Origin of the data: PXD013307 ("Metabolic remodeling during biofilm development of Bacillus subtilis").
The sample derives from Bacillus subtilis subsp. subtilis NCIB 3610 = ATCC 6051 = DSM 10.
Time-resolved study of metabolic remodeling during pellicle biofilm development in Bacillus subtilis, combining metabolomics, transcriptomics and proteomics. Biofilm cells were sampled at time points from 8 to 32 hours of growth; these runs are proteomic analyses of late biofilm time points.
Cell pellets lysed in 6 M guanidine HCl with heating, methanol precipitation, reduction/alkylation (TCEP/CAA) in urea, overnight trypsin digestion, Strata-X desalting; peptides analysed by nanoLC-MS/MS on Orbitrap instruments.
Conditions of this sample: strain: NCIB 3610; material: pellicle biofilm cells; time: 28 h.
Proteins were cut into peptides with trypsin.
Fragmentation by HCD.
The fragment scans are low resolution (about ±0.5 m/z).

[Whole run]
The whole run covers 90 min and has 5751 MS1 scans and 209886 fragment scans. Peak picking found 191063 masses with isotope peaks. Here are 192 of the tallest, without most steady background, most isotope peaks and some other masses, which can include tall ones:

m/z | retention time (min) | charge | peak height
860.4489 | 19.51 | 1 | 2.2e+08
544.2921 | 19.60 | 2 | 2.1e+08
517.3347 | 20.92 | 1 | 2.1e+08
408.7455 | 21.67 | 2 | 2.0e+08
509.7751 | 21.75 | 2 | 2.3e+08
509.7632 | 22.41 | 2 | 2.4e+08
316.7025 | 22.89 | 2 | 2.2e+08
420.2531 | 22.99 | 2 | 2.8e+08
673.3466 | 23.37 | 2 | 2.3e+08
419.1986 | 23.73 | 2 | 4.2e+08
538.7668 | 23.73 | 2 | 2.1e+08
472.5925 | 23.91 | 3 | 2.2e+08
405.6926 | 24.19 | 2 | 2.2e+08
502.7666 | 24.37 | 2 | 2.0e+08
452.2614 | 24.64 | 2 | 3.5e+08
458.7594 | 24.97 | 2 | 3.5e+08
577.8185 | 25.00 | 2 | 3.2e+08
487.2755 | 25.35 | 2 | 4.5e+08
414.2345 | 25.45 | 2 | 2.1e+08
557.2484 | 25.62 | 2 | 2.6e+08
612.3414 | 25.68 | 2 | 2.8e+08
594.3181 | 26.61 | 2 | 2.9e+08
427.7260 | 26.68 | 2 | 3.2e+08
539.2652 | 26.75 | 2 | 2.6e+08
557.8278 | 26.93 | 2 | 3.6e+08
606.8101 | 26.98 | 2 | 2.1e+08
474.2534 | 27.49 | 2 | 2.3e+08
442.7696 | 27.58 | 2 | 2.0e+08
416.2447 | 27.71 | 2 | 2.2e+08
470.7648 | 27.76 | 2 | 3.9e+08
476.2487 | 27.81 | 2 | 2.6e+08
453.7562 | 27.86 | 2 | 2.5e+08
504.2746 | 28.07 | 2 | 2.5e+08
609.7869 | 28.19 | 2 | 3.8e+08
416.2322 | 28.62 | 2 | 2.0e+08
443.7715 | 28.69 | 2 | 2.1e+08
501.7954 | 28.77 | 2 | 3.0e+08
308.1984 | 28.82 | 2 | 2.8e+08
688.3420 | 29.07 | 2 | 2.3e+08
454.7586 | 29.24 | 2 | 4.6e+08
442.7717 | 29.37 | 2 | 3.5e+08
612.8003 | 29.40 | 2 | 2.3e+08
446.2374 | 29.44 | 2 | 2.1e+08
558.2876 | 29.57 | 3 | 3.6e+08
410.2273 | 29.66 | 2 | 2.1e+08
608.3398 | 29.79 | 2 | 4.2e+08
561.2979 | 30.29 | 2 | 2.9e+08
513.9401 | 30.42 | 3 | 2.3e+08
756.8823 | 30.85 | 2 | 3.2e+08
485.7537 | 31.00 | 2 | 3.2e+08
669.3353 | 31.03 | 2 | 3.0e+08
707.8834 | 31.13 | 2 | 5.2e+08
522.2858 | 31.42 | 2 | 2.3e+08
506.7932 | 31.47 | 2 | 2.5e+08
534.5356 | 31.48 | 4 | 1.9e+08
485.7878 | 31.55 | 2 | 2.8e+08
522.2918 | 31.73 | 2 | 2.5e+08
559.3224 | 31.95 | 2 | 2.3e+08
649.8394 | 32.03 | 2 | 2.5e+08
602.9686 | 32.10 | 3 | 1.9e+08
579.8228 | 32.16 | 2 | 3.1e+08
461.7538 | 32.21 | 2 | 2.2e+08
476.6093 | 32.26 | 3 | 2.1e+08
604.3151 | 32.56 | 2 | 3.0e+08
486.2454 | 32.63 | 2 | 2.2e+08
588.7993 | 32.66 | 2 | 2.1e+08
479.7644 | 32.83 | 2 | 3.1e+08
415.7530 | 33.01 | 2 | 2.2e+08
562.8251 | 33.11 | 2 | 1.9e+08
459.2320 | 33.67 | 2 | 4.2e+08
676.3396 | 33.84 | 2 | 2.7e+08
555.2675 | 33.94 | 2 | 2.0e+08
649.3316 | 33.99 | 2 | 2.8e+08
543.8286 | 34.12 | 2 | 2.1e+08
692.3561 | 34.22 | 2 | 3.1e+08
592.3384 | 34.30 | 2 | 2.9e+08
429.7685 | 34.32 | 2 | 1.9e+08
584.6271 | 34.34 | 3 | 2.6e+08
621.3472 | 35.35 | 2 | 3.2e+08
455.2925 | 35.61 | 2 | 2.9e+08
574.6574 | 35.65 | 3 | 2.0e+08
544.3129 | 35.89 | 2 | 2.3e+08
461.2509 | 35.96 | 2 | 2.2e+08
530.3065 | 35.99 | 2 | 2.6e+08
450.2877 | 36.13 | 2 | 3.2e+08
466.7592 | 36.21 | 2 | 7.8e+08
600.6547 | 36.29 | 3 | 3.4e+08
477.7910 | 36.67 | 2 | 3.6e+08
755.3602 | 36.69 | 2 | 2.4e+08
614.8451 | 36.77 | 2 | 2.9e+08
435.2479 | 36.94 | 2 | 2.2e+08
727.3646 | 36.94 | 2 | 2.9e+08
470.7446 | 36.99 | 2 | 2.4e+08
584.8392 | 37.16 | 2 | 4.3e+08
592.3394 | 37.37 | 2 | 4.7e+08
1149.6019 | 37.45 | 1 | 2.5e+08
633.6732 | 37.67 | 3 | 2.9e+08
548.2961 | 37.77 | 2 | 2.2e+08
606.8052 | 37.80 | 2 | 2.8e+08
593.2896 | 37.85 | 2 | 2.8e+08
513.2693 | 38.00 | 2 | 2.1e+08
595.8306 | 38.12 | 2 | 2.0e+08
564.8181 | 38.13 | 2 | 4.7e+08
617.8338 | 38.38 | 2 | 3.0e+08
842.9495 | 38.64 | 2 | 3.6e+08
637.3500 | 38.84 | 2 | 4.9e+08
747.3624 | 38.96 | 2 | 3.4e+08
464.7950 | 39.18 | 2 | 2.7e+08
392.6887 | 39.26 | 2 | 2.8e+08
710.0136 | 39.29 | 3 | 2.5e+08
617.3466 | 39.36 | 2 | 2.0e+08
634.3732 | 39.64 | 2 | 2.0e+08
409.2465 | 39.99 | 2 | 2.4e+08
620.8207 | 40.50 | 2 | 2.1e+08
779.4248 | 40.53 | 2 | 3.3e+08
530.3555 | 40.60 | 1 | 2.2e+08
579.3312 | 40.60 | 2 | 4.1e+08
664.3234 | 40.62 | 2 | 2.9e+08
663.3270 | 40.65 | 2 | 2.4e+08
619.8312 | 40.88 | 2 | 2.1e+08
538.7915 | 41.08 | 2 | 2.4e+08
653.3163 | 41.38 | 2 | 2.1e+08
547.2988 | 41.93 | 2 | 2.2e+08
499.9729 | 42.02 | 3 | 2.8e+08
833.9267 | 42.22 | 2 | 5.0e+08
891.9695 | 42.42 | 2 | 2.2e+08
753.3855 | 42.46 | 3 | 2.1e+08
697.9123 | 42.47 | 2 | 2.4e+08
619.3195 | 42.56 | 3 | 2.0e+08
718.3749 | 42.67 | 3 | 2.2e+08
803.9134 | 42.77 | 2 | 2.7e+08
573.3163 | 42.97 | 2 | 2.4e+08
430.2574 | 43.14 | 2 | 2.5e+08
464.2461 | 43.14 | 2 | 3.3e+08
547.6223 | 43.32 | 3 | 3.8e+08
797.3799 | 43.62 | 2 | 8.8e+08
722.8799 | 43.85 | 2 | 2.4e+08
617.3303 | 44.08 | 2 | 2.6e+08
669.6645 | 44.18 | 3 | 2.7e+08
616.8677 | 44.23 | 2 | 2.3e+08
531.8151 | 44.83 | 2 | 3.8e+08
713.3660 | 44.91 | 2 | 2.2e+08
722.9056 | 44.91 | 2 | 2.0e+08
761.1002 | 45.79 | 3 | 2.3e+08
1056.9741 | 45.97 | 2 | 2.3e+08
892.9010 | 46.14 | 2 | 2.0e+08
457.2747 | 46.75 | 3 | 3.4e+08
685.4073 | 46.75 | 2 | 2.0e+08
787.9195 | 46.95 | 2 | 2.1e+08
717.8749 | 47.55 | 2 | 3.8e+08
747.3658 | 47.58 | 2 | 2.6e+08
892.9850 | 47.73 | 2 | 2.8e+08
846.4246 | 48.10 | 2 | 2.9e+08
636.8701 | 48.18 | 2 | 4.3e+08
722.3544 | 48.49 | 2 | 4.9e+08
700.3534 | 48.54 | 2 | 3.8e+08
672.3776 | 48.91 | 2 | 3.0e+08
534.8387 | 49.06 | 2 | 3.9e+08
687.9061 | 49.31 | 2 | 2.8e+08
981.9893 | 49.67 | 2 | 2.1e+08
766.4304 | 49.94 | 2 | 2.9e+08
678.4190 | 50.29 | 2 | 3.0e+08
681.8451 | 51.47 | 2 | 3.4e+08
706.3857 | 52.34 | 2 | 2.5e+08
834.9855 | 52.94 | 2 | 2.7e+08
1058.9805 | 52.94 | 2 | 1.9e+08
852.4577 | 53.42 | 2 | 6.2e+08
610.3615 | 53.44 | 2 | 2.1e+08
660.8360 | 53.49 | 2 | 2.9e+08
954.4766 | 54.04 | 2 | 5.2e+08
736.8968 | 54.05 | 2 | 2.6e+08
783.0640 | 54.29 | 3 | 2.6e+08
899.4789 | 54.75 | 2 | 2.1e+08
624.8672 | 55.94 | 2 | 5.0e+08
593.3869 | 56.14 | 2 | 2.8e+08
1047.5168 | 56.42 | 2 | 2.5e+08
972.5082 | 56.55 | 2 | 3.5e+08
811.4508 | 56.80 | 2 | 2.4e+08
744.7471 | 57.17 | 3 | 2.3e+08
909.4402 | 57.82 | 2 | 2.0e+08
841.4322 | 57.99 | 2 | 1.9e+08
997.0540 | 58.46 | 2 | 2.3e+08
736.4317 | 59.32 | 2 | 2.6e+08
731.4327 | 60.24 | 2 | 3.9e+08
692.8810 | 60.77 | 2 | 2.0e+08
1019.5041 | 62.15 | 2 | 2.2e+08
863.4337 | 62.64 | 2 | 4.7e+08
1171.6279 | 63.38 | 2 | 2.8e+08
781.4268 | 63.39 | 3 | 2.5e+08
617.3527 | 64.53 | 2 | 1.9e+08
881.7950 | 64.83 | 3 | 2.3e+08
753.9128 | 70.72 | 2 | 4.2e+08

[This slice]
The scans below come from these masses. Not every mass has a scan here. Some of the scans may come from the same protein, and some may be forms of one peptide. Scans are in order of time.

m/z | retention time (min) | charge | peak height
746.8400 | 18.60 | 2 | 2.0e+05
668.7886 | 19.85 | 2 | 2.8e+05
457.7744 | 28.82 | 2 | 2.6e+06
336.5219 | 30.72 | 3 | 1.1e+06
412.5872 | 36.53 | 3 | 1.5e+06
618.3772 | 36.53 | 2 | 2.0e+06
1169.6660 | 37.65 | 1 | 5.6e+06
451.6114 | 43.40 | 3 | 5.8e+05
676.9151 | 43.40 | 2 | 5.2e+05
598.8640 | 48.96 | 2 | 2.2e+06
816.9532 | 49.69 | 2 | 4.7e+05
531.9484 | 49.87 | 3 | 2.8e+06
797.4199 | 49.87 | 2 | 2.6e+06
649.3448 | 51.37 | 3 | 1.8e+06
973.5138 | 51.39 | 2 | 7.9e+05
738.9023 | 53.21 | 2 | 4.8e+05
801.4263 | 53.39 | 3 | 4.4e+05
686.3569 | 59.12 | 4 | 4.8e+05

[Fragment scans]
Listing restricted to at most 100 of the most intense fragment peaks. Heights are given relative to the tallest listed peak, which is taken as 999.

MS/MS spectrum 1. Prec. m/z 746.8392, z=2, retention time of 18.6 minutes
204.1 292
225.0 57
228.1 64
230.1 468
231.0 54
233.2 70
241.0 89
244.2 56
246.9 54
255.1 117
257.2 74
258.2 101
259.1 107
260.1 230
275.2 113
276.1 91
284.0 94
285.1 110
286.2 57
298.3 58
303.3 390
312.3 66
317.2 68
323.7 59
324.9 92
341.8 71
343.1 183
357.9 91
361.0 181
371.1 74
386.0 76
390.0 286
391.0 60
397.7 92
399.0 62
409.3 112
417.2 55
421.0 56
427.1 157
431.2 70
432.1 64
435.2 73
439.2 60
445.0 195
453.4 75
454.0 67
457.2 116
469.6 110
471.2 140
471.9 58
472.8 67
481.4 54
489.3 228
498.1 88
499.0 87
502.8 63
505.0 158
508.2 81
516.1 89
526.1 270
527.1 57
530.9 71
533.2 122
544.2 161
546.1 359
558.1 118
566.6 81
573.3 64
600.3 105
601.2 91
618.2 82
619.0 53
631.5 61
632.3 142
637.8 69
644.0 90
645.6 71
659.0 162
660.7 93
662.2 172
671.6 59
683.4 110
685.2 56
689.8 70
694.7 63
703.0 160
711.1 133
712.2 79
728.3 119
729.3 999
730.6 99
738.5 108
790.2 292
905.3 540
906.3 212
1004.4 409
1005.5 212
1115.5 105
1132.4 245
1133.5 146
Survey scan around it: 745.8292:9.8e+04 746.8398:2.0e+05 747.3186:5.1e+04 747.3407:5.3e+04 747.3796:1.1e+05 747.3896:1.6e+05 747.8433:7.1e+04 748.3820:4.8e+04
Candidates, best first: {"DGGMQVDQETEKR": 0.99}
Fragment annotation:
- 303.3: y2
- 533.2: y4
- 662.2: y5
- 790.2: y6
- 905.3: y7
- 1004.4: y8
- 502.8: y8++
- 1132.4: y9
- 632.3: y10++
- 660.7: y11++
- 230.1: b3
- 361.0: b4
- 489.3: b5
- 285.1: y2-H2O
- 516.1: y4-NH3
- 1115.5: y9-NH3
- 343.1: b4-H2O
- 471.2: b5-H2O
- 685.2: b7-H2O
- 906.3: y7 iso1
- 1005.5: y8 iso1
- 1133.5: y9 iso1

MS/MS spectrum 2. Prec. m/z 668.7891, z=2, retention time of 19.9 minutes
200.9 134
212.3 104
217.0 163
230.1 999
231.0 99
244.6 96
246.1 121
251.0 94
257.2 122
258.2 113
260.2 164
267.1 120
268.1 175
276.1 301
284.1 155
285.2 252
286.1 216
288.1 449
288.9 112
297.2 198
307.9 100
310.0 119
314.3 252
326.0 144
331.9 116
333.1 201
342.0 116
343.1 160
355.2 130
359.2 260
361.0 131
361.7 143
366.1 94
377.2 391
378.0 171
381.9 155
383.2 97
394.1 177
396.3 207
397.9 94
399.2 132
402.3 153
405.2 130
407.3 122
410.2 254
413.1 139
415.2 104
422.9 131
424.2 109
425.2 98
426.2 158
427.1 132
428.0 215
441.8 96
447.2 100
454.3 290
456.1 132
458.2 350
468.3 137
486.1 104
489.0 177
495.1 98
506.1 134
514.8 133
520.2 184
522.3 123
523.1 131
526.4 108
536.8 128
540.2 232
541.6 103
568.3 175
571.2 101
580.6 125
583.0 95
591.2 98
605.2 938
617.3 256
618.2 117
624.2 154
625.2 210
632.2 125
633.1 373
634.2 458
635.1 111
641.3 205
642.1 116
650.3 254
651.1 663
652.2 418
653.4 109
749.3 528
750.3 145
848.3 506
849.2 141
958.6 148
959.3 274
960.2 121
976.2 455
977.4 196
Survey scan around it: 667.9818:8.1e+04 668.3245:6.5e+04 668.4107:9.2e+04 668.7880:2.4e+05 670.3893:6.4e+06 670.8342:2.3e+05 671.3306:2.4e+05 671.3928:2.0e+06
Relative to scan 1, the neutral mass is about 156.10 Da lighter. Recurring here: that scan's b3. Moved by the same mass: scan 1's y4 to 377.2 (y3 here), y6 to 634.2 (y5 here), y7 to 749.3 (y6 here), y8 to 848.3 (y7 here), y9 to 976.2 (y8 here).
Candidates, best first: {"DGGMQVDQETEK": 0.99}
Fragment annotation:
- 276.1: y2
- 377.2: y3
- 634.2: y5
- 749.3: y6
- 848.3: y7
- 976.2: y8
- 230.1: b3
- 617.3: y5-NH3
- 343.1: b4-H2O
- 618.2: y5-NH3 iso1
- 635.1: y5 iso1
- 750.3: y6 iso1
- 849.2: y7 iso1
- 977.4: y8 iso1

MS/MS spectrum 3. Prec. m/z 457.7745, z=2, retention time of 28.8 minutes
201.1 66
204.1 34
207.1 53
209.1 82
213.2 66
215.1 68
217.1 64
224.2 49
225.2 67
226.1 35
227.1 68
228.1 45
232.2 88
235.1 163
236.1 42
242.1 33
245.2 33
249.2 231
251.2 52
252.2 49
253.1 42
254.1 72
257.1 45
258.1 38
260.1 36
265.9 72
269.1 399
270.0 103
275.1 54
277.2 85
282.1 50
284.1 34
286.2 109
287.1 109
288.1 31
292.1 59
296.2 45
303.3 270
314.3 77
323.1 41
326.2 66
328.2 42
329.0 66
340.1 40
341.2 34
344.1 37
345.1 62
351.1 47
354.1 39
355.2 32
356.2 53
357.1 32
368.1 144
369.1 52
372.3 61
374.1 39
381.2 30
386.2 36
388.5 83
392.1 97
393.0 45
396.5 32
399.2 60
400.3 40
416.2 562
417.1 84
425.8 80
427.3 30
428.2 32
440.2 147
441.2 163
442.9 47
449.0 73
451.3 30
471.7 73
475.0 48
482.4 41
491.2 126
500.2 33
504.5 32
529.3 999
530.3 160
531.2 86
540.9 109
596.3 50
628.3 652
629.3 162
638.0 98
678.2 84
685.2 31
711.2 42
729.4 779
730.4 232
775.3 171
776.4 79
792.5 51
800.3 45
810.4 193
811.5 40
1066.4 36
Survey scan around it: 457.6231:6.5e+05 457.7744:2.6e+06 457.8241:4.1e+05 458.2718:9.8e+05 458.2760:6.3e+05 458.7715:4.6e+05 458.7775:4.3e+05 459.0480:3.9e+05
Candidates, best first: {"NATVILAGR": 0.99}
Fragment annotation:
- 232.2: y2
- 303.3: y3
- 416.2: y4
- 529.3: y5
- 628.3: y6
- 729.4: y7
- 287.1: b3
- 386.2: b4
- 215.1: y2-NH3
- 286.2: y3-NH3
- 399.2: y4-NH3
- 269.1: b3-H2O
- 368.1: b4-H2O
- 417.1: y4 iso1
- 530.3: y5 iso1
- 629.3: y6 iso1
- 730.4: y7 iso1

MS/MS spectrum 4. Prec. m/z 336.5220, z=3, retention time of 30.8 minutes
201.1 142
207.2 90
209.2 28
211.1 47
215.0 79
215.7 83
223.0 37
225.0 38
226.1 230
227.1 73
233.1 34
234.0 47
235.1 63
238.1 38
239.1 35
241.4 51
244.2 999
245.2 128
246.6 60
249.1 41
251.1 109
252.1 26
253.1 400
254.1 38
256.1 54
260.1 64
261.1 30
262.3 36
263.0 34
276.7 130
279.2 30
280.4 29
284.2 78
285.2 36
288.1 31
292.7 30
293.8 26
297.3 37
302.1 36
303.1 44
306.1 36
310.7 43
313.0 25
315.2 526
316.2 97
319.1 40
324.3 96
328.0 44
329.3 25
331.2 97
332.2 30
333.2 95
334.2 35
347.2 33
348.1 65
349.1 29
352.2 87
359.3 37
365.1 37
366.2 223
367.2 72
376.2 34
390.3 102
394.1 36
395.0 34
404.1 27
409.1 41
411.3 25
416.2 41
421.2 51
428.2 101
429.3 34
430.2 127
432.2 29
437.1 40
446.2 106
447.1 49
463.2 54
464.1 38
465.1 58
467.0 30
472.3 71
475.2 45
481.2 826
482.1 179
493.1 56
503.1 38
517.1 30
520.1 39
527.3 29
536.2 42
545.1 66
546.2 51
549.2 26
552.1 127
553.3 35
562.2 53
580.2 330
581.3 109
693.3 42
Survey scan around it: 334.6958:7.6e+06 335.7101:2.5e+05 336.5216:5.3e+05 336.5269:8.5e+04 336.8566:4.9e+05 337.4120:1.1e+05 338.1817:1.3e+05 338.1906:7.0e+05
Candidates, best first: {"DLHDVLAPK": 0.99}
Fragment annotation:
- 244.2: y2
- 315.2: y3
- 428.2: y4
- 527.3: y5
- 390.3: y7++
- 366.2: b3
- 481.2: b4
- 580.2: b5
- 693.3: b6
- 226.1: y2-H2O
- 201.1: a2
- 367.2: b3 iso1
- 429.3: y4 iso1
- 482.1: b4 iso1
- 581.3: b5 iso1

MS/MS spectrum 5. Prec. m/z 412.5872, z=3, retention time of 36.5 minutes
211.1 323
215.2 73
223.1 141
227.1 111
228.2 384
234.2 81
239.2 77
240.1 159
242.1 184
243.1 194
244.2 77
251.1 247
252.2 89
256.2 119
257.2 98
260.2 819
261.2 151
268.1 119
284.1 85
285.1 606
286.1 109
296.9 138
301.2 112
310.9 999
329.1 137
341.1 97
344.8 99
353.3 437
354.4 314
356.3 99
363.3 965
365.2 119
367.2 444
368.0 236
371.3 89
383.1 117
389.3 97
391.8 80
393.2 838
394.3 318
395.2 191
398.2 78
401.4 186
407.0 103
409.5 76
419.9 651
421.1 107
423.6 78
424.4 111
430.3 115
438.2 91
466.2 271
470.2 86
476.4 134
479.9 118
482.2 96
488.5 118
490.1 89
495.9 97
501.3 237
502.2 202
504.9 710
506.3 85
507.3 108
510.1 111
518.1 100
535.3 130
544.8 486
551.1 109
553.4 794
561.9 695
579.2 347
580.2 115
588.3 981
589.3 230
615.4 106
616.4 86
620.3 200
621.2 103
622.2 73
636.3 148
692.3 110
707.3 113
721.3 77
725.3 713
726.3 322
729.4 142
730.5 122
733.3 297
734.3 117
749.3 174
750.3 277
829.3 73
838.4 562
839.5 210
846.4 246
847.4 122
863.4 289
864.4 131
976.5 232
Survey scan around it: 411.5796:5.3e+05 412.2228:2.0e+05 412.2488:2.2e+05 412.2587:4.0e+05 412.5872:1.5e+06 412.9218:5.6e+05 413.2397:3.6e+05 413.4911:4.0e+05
Candidates, best first: {"LNGILHSAGIIK": 0.99}
Fragment annotation:
- 260.2: y2
- 430.3: y4
- 501.3: y5
- 588.3: y6
- 725.3: y7
- 363.3: y7++
- 838.4: y8
- 419.9: y8++
- 476.4: y9++
- 504.9: y10++
- 561.9: y11++
- 228.2: b2
- 285.1: b3
- 398.2: b4
- 863.4: b9
- 976.5: b10
- 268.1: b3-NH3
- 589.3: y6 iso1
- 726.3: y7 iso1
- 839.5: y8 iso1
- 864.4: b9 iso1

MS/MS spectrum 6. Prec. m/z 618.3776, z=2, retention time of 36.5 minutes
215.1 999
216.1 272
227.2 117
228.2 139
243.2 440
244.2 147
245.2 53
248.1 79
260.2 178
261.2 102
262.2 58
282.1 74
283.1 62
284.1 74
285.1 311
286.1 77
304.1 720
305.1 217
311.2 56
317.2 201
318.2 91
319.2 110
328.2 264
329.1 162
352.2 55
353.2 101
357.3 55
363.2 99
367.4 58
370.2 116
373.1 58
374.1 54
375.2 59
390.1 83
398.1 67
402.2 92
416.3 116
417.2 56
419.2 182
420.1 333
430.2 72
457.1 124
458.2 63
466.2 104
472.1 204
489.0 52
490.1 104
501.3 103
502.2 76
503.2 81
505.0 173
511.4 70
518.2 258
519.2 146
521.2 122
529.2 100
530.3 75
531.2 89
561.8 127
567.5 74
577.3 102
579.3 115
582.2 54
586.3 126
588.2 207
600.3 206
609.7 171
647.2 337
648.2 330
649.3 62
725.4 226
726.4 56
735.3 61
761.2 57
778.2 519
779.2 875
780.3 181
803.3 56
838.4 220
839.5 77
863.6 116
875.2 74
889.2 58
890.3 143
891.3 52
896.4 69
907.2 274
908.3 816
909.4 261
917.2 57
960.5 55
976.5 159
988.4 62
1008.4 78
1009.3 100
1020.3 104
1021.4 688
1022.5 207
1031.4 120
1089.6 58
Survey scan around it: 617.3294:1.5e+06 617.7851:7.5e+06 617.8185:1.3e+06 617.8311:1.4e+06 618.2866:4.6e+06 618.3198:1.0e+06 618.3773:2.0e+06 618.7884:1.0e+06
The same neutral mass as scan 5, at another charge and at about the same time. The peaks in common include scan 5's y5, y6, y7, y7++, y8, y8++, y10++ and y11++.
Candidates, best first: {"LNGILHSAGIIK": 0.99}
Fragment annotation:
- 260.2: y2
- 373.1: y3
- 430.2: y4
- 501.3: y5
- 588.2: y6
- 725.4: y7
- 363.2: y7++
- 838.4: y8
- 420.1: y8++
- 1008.4: y10
- 505.0: y10++
- 561.8: y11++
- 228.2: b2
- 285.1: b3
- 398.1: b4
- 511.4: b5
- 735.3: b7
- 976.5: b10
- 1089.6: b11
- 370.2: a4
- 726.4: y7 iso1
- 839.5: y8 iso1

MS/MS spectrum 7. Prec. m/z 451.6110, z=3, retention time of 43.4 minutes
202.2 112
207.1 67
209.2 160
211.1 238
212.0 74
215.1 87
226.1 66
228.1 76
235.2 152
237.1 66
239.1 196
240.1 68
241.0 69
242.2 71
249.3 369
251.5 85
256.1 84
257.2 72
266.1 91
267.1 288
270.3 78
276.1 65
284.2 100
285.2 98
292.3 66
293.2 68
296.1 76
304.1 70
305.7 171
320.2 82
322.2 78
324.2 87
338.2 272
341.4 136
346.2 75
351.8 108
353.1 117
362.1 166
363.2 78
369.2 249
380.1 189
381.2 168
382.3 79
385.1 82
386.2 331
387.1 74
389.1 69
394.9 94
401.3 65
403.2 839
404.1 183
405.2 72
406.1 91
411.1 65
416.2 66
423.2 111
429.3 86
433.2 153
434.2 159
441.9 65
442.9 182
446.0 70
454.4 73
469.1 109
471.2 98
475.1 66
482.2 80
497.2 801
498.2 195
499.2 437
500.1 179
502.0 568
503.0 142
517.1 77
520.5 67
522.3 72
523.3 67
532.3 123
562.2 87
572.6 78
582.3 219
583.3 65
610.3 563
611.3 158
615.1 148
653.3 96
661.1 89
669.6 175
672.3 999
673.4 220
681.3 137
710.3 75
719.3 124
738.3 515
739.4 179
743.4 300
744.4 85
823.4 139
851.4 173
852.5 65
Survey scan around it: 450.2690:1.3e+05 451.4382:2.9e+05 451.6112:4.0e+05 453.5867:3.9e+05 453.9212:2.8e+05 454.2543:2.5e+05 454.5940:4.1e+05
Candidates, best first: {"RLVQLAGIVPMR": 0.99}
Fragment annotation:
- 403.2: y3
- 502.0: y4
- 672.3: y6
- 743.4: y7
- 369.2: b3
- 497.2: b4
- 249.3: b4++
- 610.3: b5
- 305.7: b5++
- 681.3: b6
- 341.4: b6++
- 738.3: b7
- 851.4: b8
- 385.1: y3-H2O
- 242.2: a2
- 582.3: a5
- 404.1: y3 iso1
- 498.2: b4 iso1
- 503.0: y4 iso1
- 611.3: b5 iso1
- 673.4: y6 iso1
- 739.4: b7 iso1
- 744.4: y7 iso1
- 852.5: b8 iso1

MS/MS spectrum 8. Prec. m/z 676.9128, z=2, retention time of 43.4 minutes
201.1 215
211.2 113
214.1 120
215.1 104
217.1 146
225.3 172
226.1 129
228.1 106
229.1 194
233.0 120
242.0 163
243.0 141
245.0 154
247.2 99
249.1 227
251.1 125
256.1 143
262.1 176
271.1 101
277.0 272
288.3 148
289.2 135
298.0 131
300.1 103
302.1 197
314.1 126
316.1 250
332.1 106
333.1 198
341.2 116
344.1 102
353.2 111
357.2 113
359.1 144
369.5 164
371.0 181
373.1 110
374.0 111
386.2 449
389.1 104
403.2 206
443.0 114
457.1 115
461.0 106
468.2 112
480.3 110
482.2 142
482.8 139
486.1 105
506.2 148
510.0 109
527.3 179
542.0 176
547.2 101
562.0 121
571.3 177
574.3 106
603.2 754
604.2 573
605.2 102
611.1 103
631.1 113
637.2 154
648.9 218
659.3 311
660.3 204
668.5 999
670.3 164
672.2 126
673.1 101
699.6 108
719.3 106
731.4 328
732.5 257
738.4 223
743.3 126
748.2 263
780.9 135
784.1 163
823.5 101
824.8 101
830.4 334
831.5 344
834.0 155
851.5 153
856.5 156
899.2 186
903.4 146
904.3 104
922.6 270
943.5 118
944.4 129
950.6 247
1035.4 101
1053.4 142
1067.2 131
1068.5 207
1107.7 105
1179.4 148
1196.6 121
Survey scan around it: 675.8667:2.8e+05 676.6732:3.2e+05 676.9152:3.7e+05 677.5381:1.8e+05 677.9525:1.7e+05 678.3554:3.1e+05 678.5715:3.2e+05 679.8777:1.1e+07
The same neutral mass as scan 7, in a different charge state and at about the same time. Shared peaks include that scan's b7, b8, y3, y6 and y7.
Candidates, best first: {"RLVQLAGIVPMR": 0.99}
Fragment annotation:
- 403.2: y3
- 672.2: y6
- 743.3: y7
- 856.5: y8
- 1196.6: y11
- 738.4: b7
- 851.5: b8
- 950.6: b9
- 386.2: y3-NH3
- 480.3: b4-NH3
- 242.0: a2
- 341.2: a3

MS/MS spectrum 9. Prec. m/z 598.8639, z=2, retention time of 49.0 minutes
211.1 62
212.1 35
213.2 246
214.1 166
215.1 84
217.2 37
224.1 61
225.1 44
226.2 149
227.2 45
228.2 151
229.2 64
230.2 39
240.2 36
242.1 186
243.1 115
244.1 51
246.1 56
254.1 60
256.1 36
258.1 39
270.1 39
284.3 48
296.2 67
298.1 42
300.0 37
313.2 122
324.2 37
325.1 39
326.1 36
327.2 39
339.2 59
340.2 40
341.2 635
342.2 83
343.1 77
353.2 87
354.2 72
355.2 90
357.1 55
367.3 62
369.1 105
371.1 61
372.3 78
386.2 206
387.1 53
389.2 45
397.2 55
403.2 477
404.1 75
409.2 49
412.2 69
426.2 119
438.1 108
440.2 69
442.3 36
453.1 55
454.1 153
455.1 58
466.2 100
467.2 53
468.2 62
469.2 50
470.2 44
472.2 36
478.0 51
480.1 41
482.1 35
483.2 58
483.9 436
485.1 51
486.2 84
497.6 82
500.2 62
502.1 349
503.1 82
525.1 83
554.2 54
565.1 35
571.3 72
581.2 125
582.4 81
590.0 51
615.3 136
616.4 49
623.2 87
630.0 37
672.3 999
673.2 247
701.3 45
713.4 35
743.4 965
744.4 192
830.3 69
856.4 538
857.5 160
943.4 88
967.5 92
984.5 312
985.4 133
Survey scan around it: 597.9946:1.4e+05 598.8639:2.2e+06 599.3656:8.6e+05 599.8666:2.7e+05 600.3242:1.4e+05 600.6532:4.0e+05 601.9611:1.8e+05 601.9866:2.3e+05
Compared with scan 8, the neutral mass is about 156.10 Da lighter. Shared peaks include scan 8's y3, y6, y7 and y8.
Candidates, best first: {"LVQLAGIVPMR": 0.99}
Fragment annotation:
- 403.2: y3
- 502.1: y4
- 615.3: y5
- 672.3: y6
- 743.4: y7
- 856.4: y8
- 984.5: y9
- 213.2: b2
- 341.2: b3
- 454.1: b4
- 386.2: y3-NH3
- 967.5: y9-NH3
- 324.2: b3-NH3
- 313.2: a3
- 426.2: a4
- 387.1: y3-NH3 iso1
- 404.1: y3 iso1
- 455.1: b4 iso1
- 503.1: y4 iso1
- 616.4: y5 iso1
- 673.2: y6 iso1
- 744.4: y7 iso1
- 857.5: y8 iso1
- 985.4: y9 iso1

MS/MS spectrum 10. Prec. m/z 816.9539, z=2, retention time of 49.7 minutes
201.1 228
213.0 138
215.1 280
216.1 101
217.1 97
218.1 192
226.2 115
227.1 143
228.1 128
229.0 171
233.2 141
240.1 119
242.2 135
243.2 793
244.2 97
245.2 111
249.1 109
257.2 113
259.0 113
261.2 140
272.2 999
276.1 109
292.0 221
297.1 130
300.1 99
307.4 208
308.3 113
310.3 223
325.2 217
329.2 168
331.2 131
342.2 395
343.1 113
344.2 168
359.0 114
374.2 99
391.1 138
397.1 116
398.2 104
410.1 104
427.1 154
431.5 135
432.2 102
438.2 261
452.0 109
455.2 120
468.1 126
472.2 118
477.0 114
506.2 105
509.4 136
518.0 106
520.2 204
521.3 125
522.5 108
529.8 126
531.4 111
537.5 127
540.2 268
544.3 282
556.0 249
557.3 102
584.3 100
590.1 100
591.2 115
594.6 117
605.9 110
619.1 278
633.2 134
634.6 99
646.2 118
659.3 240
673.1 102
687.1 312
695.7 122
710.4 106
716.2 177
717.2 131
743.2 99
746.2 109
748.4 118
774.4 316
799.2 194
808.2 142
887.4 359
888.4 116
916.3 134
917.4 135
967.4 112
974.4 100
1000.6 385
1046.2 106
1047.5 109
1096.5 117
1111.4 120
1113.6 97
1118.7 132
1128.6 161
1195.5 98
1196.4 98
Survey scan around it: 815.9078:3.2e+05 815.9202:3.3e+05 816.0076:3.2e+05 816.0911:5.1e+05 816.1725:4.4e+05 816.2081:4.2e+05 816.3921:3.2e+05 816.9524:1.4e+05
Candidates, best first: {"IEVYQLIDDIQKR": 0.99}
Fragment annotation:
- 544.3: y4
- 659.3: y5
- 774.4: y6
- 887.4: y7
- 1000.6: y8
- 1128.6: y9
- 243.2: b2
- 342.2: b3
- 633.2: b5
- 746.2: b6
- 974.4: b8
- 687.1: y11-H2O++
- 215.1: a2
- 888.4: y7 iso1

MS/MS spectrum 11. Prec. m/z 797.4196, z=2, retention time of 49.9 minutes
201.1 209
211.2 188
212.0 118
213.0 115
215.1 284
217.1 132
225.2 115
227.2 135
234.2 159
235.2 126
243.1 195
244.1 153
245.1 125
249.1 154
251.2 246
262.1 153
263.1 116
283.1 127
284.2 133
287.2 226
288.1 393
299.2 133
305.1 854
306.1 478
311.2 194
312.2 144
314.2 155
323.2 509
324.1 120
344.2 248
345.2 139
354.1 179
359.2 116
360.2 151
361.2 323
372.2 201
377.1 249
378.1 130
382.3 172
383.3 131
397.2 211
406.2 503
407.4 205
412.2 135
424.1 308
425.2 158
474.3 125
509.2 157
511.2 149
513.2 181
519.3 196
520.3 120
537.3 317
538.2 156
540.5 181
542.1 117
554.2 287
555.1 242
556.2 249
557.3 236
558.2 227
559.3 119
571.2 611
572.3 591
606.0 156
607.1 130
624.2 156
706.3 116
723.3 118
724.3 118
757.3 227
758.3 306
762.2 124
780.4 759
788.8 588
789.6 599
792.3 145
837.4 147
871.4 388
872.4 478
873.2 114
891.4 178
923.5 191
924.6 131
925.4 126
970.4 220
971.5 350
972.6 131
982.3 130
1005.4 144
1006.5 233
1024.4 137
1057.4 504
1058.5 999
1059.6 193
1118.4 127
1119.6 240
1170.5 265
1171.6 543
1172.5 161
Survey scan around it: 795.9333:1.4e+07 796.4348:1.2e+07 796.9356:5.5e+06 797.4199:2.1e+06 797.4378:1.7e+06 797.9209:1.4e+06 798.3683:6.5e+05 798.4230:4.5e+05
Candidates, best first: {"HGQTLSVNWPLWR": 0.99}
Fragment annotation:
- 361.2: y2
- 474.3: y3
- 571.2: y4
- 757.3: y5
- 871.4: y6
- 970.4: y7
- 1057.4: y8
- 1170.5: y9
- 323.2: b3
- 424.1: b4
- 537.3: b5
- 624.2: b6
- 723.3: b7
- 837.4: b8
- 305.1: b3-H2O
- 406.2: b4-H2O
- 519.3: b5-H2O
- 706.3: b7-NH3
- 1005.4: b9-H2O
- 509.2: a5

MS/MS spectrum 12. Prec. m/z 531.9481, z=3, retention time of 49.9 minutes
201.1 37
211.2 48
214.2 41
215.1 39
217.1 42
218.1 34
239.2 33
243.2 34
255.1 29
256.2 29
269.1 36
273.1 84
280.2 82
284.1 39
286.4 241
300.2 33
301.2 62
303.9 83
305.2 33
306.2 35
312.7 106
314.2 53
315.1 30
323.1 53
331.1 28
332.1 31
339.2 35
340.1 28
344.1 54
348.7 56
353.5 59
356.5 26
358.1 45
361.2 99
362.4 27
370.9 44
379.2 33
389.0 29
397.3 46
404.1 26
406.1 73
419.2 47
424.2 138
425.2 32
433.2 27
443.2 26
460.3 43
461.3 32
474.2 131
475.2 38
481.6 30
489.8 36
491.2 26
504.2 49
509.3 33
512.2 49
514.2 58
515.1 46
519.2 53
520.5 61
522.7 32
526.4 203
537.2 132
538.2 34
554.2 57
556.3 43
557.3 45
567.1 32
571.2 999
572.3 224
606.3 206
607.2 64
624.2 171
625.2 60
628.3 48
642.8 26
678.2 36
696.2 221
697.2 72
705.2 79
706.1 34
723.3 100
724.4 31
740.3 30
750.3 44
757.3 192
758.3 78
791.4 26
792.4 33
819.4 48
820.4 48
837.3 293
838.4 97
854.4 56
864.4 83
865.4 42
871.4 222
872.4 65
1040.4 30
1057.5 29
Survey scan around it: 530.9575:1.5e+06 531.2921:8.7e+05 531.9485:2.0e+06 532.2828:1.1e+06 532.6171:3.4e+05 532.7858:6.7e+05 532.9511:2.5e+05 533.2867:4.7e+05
Same neutral mass as scan 11, at another charge and at about the same time. Recurring here: that scan's b7, b8, y2, y3, y4, y5, y6 and y8.
Candidates, best first: {"HGQTLSVNWPLWR": 0.99}
Fragment annotation:
- 361.2: y2
- 474.2: y3
- 571.2: y4
- 286.4: y4++
- 757.3: y5
- 871.4: y6
- 1057.5: y8
- 323.1: b3
- 424.2: b4
- 537.2: b5
- 624.2: b6
- 312.7: b6++
- 723.3: b7
- 837.3: b8
- 406.1: b4-H2O
- 519.2: b5-H2O
- 606.3: b6-H2O
- 362.4: y2 iso1
- 425.2: b4 iso1
- 475.2: y3 iso1
- 538.2: b5 iso1
- 572.3: y4 iso1
- 625.2: b6 iso1
- 724.4: b7 iso1
- 758.3: y5 iso1
- 838.4: b8 iso1
- 872.4: y6 iso1

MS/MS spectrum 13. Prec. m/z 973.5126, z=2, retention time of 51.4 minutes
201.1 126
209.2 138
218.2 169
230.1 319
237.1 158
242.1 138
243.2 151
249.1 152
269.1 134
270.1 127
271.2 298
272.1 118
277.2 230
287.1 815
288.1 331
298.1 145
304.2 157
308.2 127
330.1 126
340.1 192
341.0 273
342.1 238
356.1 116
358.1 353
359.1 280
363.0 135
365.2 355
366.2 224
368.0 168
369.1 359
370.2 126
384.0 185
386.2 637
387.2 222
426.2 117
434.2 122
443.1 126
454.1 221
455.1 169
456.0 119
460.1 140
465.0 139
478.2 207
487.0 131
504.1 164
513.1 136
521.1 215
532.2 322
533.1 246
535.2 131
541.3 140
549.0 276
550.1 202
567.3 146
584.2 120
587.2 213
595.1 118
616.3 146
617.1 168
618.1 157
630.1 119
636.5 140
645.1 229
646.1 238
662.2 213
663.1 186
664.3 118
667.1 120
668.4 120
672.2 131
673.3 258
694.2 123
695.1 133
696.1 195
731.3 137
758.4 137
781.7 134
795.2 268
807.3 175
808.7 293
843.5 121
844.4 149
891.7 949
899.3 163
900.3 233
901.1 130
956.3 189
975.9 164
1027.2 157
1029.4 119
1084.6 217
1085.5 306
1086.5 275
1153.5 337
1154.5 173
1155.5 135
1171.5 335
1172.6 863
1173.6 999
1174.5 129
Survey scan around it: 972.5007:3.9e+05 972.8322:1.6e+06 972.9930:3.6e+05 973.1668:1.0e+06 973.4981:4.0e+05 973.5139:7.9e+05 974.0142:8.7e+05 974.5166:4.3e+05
Candidates, best first: {"DNGVYLISGGAGGLGHIFAK": 0.99}
Fragment annotation:
- 218.2: y2
- 365.2: y3
- 478.2: y4
- 672.2: y6
- 1084.6: y12
- 1171.5: y13
- 230.1: b2
- 287.1: b3
- 386.2: b4
- 201.1: y2-NH3
- 269.1: b3-H2O
- 368.0: b4-H2O
- 369.1: b4-NH3
- 532.2: b5-NH3
- 758.4: b7-NH3
- 844.4: b8-H2O
- 370.2: b4-NH3 iso1
- 387.2: b4 iso1

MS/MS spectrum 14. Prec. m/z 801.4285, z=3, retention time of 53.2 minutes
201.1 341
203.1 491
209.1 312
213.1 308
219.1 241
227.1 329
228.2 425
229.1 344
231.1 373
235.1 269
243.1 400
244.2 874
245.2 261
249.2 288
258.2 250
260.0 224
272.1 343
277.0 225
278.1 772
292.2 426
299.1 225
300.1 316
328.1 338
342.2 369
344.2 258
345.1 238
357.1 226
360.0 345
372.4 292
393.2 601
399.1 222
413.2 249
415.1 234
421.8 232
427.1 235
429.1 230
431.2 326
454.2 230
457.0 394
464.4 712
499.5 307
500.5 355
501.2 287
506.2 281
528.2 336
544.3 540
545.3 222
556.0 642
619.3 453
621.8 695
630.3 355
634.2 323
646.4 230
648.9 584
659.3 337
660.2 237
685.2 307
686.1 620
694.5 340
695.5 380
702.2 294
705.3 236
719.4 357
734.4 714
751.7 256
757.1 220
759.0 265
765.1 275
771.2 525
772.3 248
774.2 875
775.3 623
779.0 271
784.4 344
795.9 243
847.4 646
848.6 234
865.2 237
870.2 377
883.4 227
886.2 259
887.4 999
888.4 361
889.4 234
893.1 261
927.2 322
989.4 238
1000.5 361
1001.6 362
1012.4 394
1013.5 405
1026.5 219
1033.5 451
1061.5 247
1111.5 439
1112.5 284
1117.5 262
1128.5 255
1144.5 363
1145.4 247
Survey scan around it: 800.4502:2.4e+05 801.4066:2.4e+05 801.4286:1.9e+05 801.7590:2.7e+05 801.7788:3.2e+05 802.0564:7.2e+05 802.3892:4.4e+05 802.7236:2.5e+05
Compared with scan 10, this peptide measures about 769.37 Da heavier. Shared peaks include that scan's y4, y5, y6, y7, y8 and y9. Shifted by that mass: scan 10's b2 to 1012.4 (b9 here), b3 to 1111.5 (b10 here).
Candidates, best first: {"(-17.03)-QTDVTNKIEVYQLIDDIQKR": 0.99}
Fragment annotation:
- 431.2: y3
- 544.3: y4
- 659.3: y5
- 774.2: y6
- 887.4: y7
- 1000.5: y8
- 1128.5: y9
- 646.4: y10++
- 464.4: y11+++
- 213.1: b2
- 328.1: b3
- 427.1: b4
- 528.2: b5
- 883.4: b8
- 1012.4: b9
- 1111.5: b10
- 702.2: b12++
- 413.2: y3-H2O
- 300.1: a3
- 399.1: a4
- 545.3: y4 iso1
- 888.4: y7 iso1
- 1112.5: b10 iso1

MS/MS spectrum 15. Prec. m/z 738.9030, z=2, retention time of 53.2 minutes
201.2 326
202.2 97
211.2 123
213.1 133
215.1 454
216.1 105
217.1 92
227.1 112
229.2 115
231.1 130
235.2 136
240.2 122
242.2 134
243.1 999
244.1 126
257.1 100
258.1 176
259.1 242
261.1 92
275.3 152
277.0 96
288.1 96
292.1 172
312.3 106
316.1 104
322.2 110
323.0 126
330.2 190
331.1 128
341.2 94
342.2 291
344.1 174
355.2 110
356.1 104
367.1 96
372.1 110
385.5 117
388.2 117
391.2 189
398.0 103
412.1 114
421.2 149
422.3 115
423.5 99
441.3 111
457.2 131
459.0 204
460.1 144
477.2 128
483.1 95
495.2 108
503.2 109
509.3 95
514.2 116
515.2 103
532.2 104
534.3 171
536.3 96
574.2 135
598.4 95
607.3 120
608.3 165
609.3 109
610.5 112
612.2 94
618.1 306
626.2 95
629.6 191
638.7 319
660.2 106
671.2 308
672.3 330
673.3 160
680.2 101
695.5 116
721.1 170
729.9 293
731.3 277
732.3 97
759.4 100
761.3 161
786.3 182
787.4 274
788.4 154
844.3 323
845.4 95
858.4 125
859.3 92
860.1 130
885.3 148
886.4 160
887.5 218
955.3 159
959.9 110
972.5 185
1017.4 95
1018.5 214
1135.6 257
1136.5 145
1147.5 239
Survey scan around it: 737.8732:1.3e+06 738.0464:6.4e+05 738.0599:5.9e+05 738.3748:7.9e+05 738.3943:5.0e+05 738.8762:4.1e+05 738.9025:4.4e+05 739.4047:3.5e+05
Relative to scan 10, this peptide measures about 156.10 Da lighter. Recurring here: that scan's b2 and b3. Moved by the same mass: that scan's y4 to 388.2 (y3 here), y5 to 503.2 (y4 here), y8 to 844.3 (y7 here), y9 to 972.5 (y8 here).
Candidates, best first: {"IEVYQLIDDIQK": 0.99}
Fragment annotation:
- 275.3: y2
- 388.2: y3
- 503.2: y4
- 844.3: y7
- 972.5: y8
- 1135.6: y9
- 243.1: b2
- 342.2: b3
- 257.1: y2-H2O
- 258.1: y2-NH3
- 215.1: a2
- 618.1: y5 or y10++
- 729.9: prec-H2O++
- 845.4: y7 iso1
- 1136.5: y9 iso1

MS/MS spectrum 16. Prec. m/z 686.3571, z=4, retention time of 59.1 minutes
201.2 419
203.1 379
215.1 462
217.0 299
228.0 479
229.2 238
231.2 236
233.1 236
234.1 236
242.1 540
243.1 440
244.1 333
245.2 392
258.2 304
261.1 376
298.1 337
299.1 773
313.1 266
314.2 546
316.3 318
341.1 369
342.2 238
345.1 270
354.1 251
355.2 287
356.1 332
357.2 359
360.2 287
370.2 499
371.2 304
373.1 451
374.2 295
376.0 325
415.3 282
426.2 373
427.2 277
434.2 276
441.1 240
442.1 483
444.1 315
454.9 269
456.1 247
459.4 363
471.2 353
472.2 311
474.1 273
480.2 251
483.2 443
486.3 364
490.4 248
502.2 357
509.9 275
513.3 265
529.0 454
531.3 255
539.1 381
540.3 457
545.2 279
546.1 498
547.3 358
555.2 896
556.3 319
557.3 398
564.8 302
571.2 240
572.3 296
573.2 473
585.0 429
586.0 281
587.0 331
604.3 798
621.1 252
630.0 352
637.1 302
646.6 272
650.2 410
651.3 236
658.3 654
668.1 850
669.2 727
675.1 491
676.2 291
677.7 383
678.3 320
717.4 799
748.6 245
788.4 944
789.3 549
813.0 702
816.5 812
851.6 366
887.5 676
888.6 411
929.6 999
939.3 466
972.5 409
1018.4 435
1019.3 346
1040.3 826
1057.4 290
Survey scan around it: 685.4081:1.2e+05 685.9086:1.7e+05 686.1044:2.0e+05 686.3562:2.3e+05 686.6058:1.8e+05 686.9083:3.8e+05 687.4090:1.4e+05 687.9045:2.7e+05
Candidates, best first: {"GIQALYQALHSEANQVMVIEGDVQK isolated at M+1": 0.98}
Fragment annotation:
- 374.2: y3
- 546.1: y5
- 675.1: y6
- 788.4: y7
- 887.5: y8
- 1018.4: y9
- 509.9: y9++
- 299.1: b3
- 370.2: b4
- 483.2: b5
- 813.0: b15++
- 356.1: y3-H2O
- 789.3: y7 iso1
- 888.6: y8 iso1
- 1019.3: y9 iso1

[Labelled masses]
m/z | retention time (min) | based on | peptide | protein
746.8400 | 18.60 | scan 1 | DGGMQVDQETEKR | pksN
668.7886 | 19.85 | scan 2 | DGGMQVDQETEK | pksN
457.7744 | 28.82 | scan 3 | NATVILAGR | pksN
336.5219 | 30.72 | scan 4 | DLHDVLAPK | pksN
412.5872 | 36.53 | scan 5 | LNGILHSAGIIK | pksN
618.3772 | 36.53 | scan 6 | LNGILHSAGIIK | pksN
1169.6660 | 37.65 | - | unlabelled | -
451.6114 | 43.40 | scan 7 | RLVQLAGIVPMR | pksN
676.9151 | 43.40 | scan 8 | RLVQLAGIVPMR | pksN
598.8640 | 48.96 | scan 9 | LVQLAGIVPMR | pksN
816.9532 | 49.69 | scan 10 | IEVYQLIDDIQKR | pksN
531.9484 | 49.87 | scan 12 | HGQTLSVNWPLWR | pksN
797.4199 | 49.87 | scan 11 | HGQTLSVNWPLWR | pksN
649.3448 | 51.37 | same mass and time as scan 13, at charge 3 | DNGVYLISGGAGGLGHIFAK | pksN
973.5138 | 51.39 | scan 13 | DNGVYLISGGAGGLGHIFAK | pksN
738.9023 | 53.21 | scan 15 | IEVYQLIDDIQK | pksN
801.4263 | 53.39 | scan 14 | (-17.03)-QTDVTNKIEVYQLIDDIQKR | pksN
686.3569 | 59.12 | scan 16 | GIQALYQALHSEANQVMVIEGDVQK isolated at M+1 | pksN

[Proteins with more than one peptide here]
- Scans 1, 2, 3, 4, 5, 6, 7, 8, 9, 10, 11, 12, 13, 14, 15 and 16: 13 peptides of Polyketide synthase PksN (pksN, O31782). These scans cover residues 2177-2196, 2204-2212, 2237-2256, 2260-2271, 2282-2290, 2351-2387 and 2391-2415 of its 5488 residues.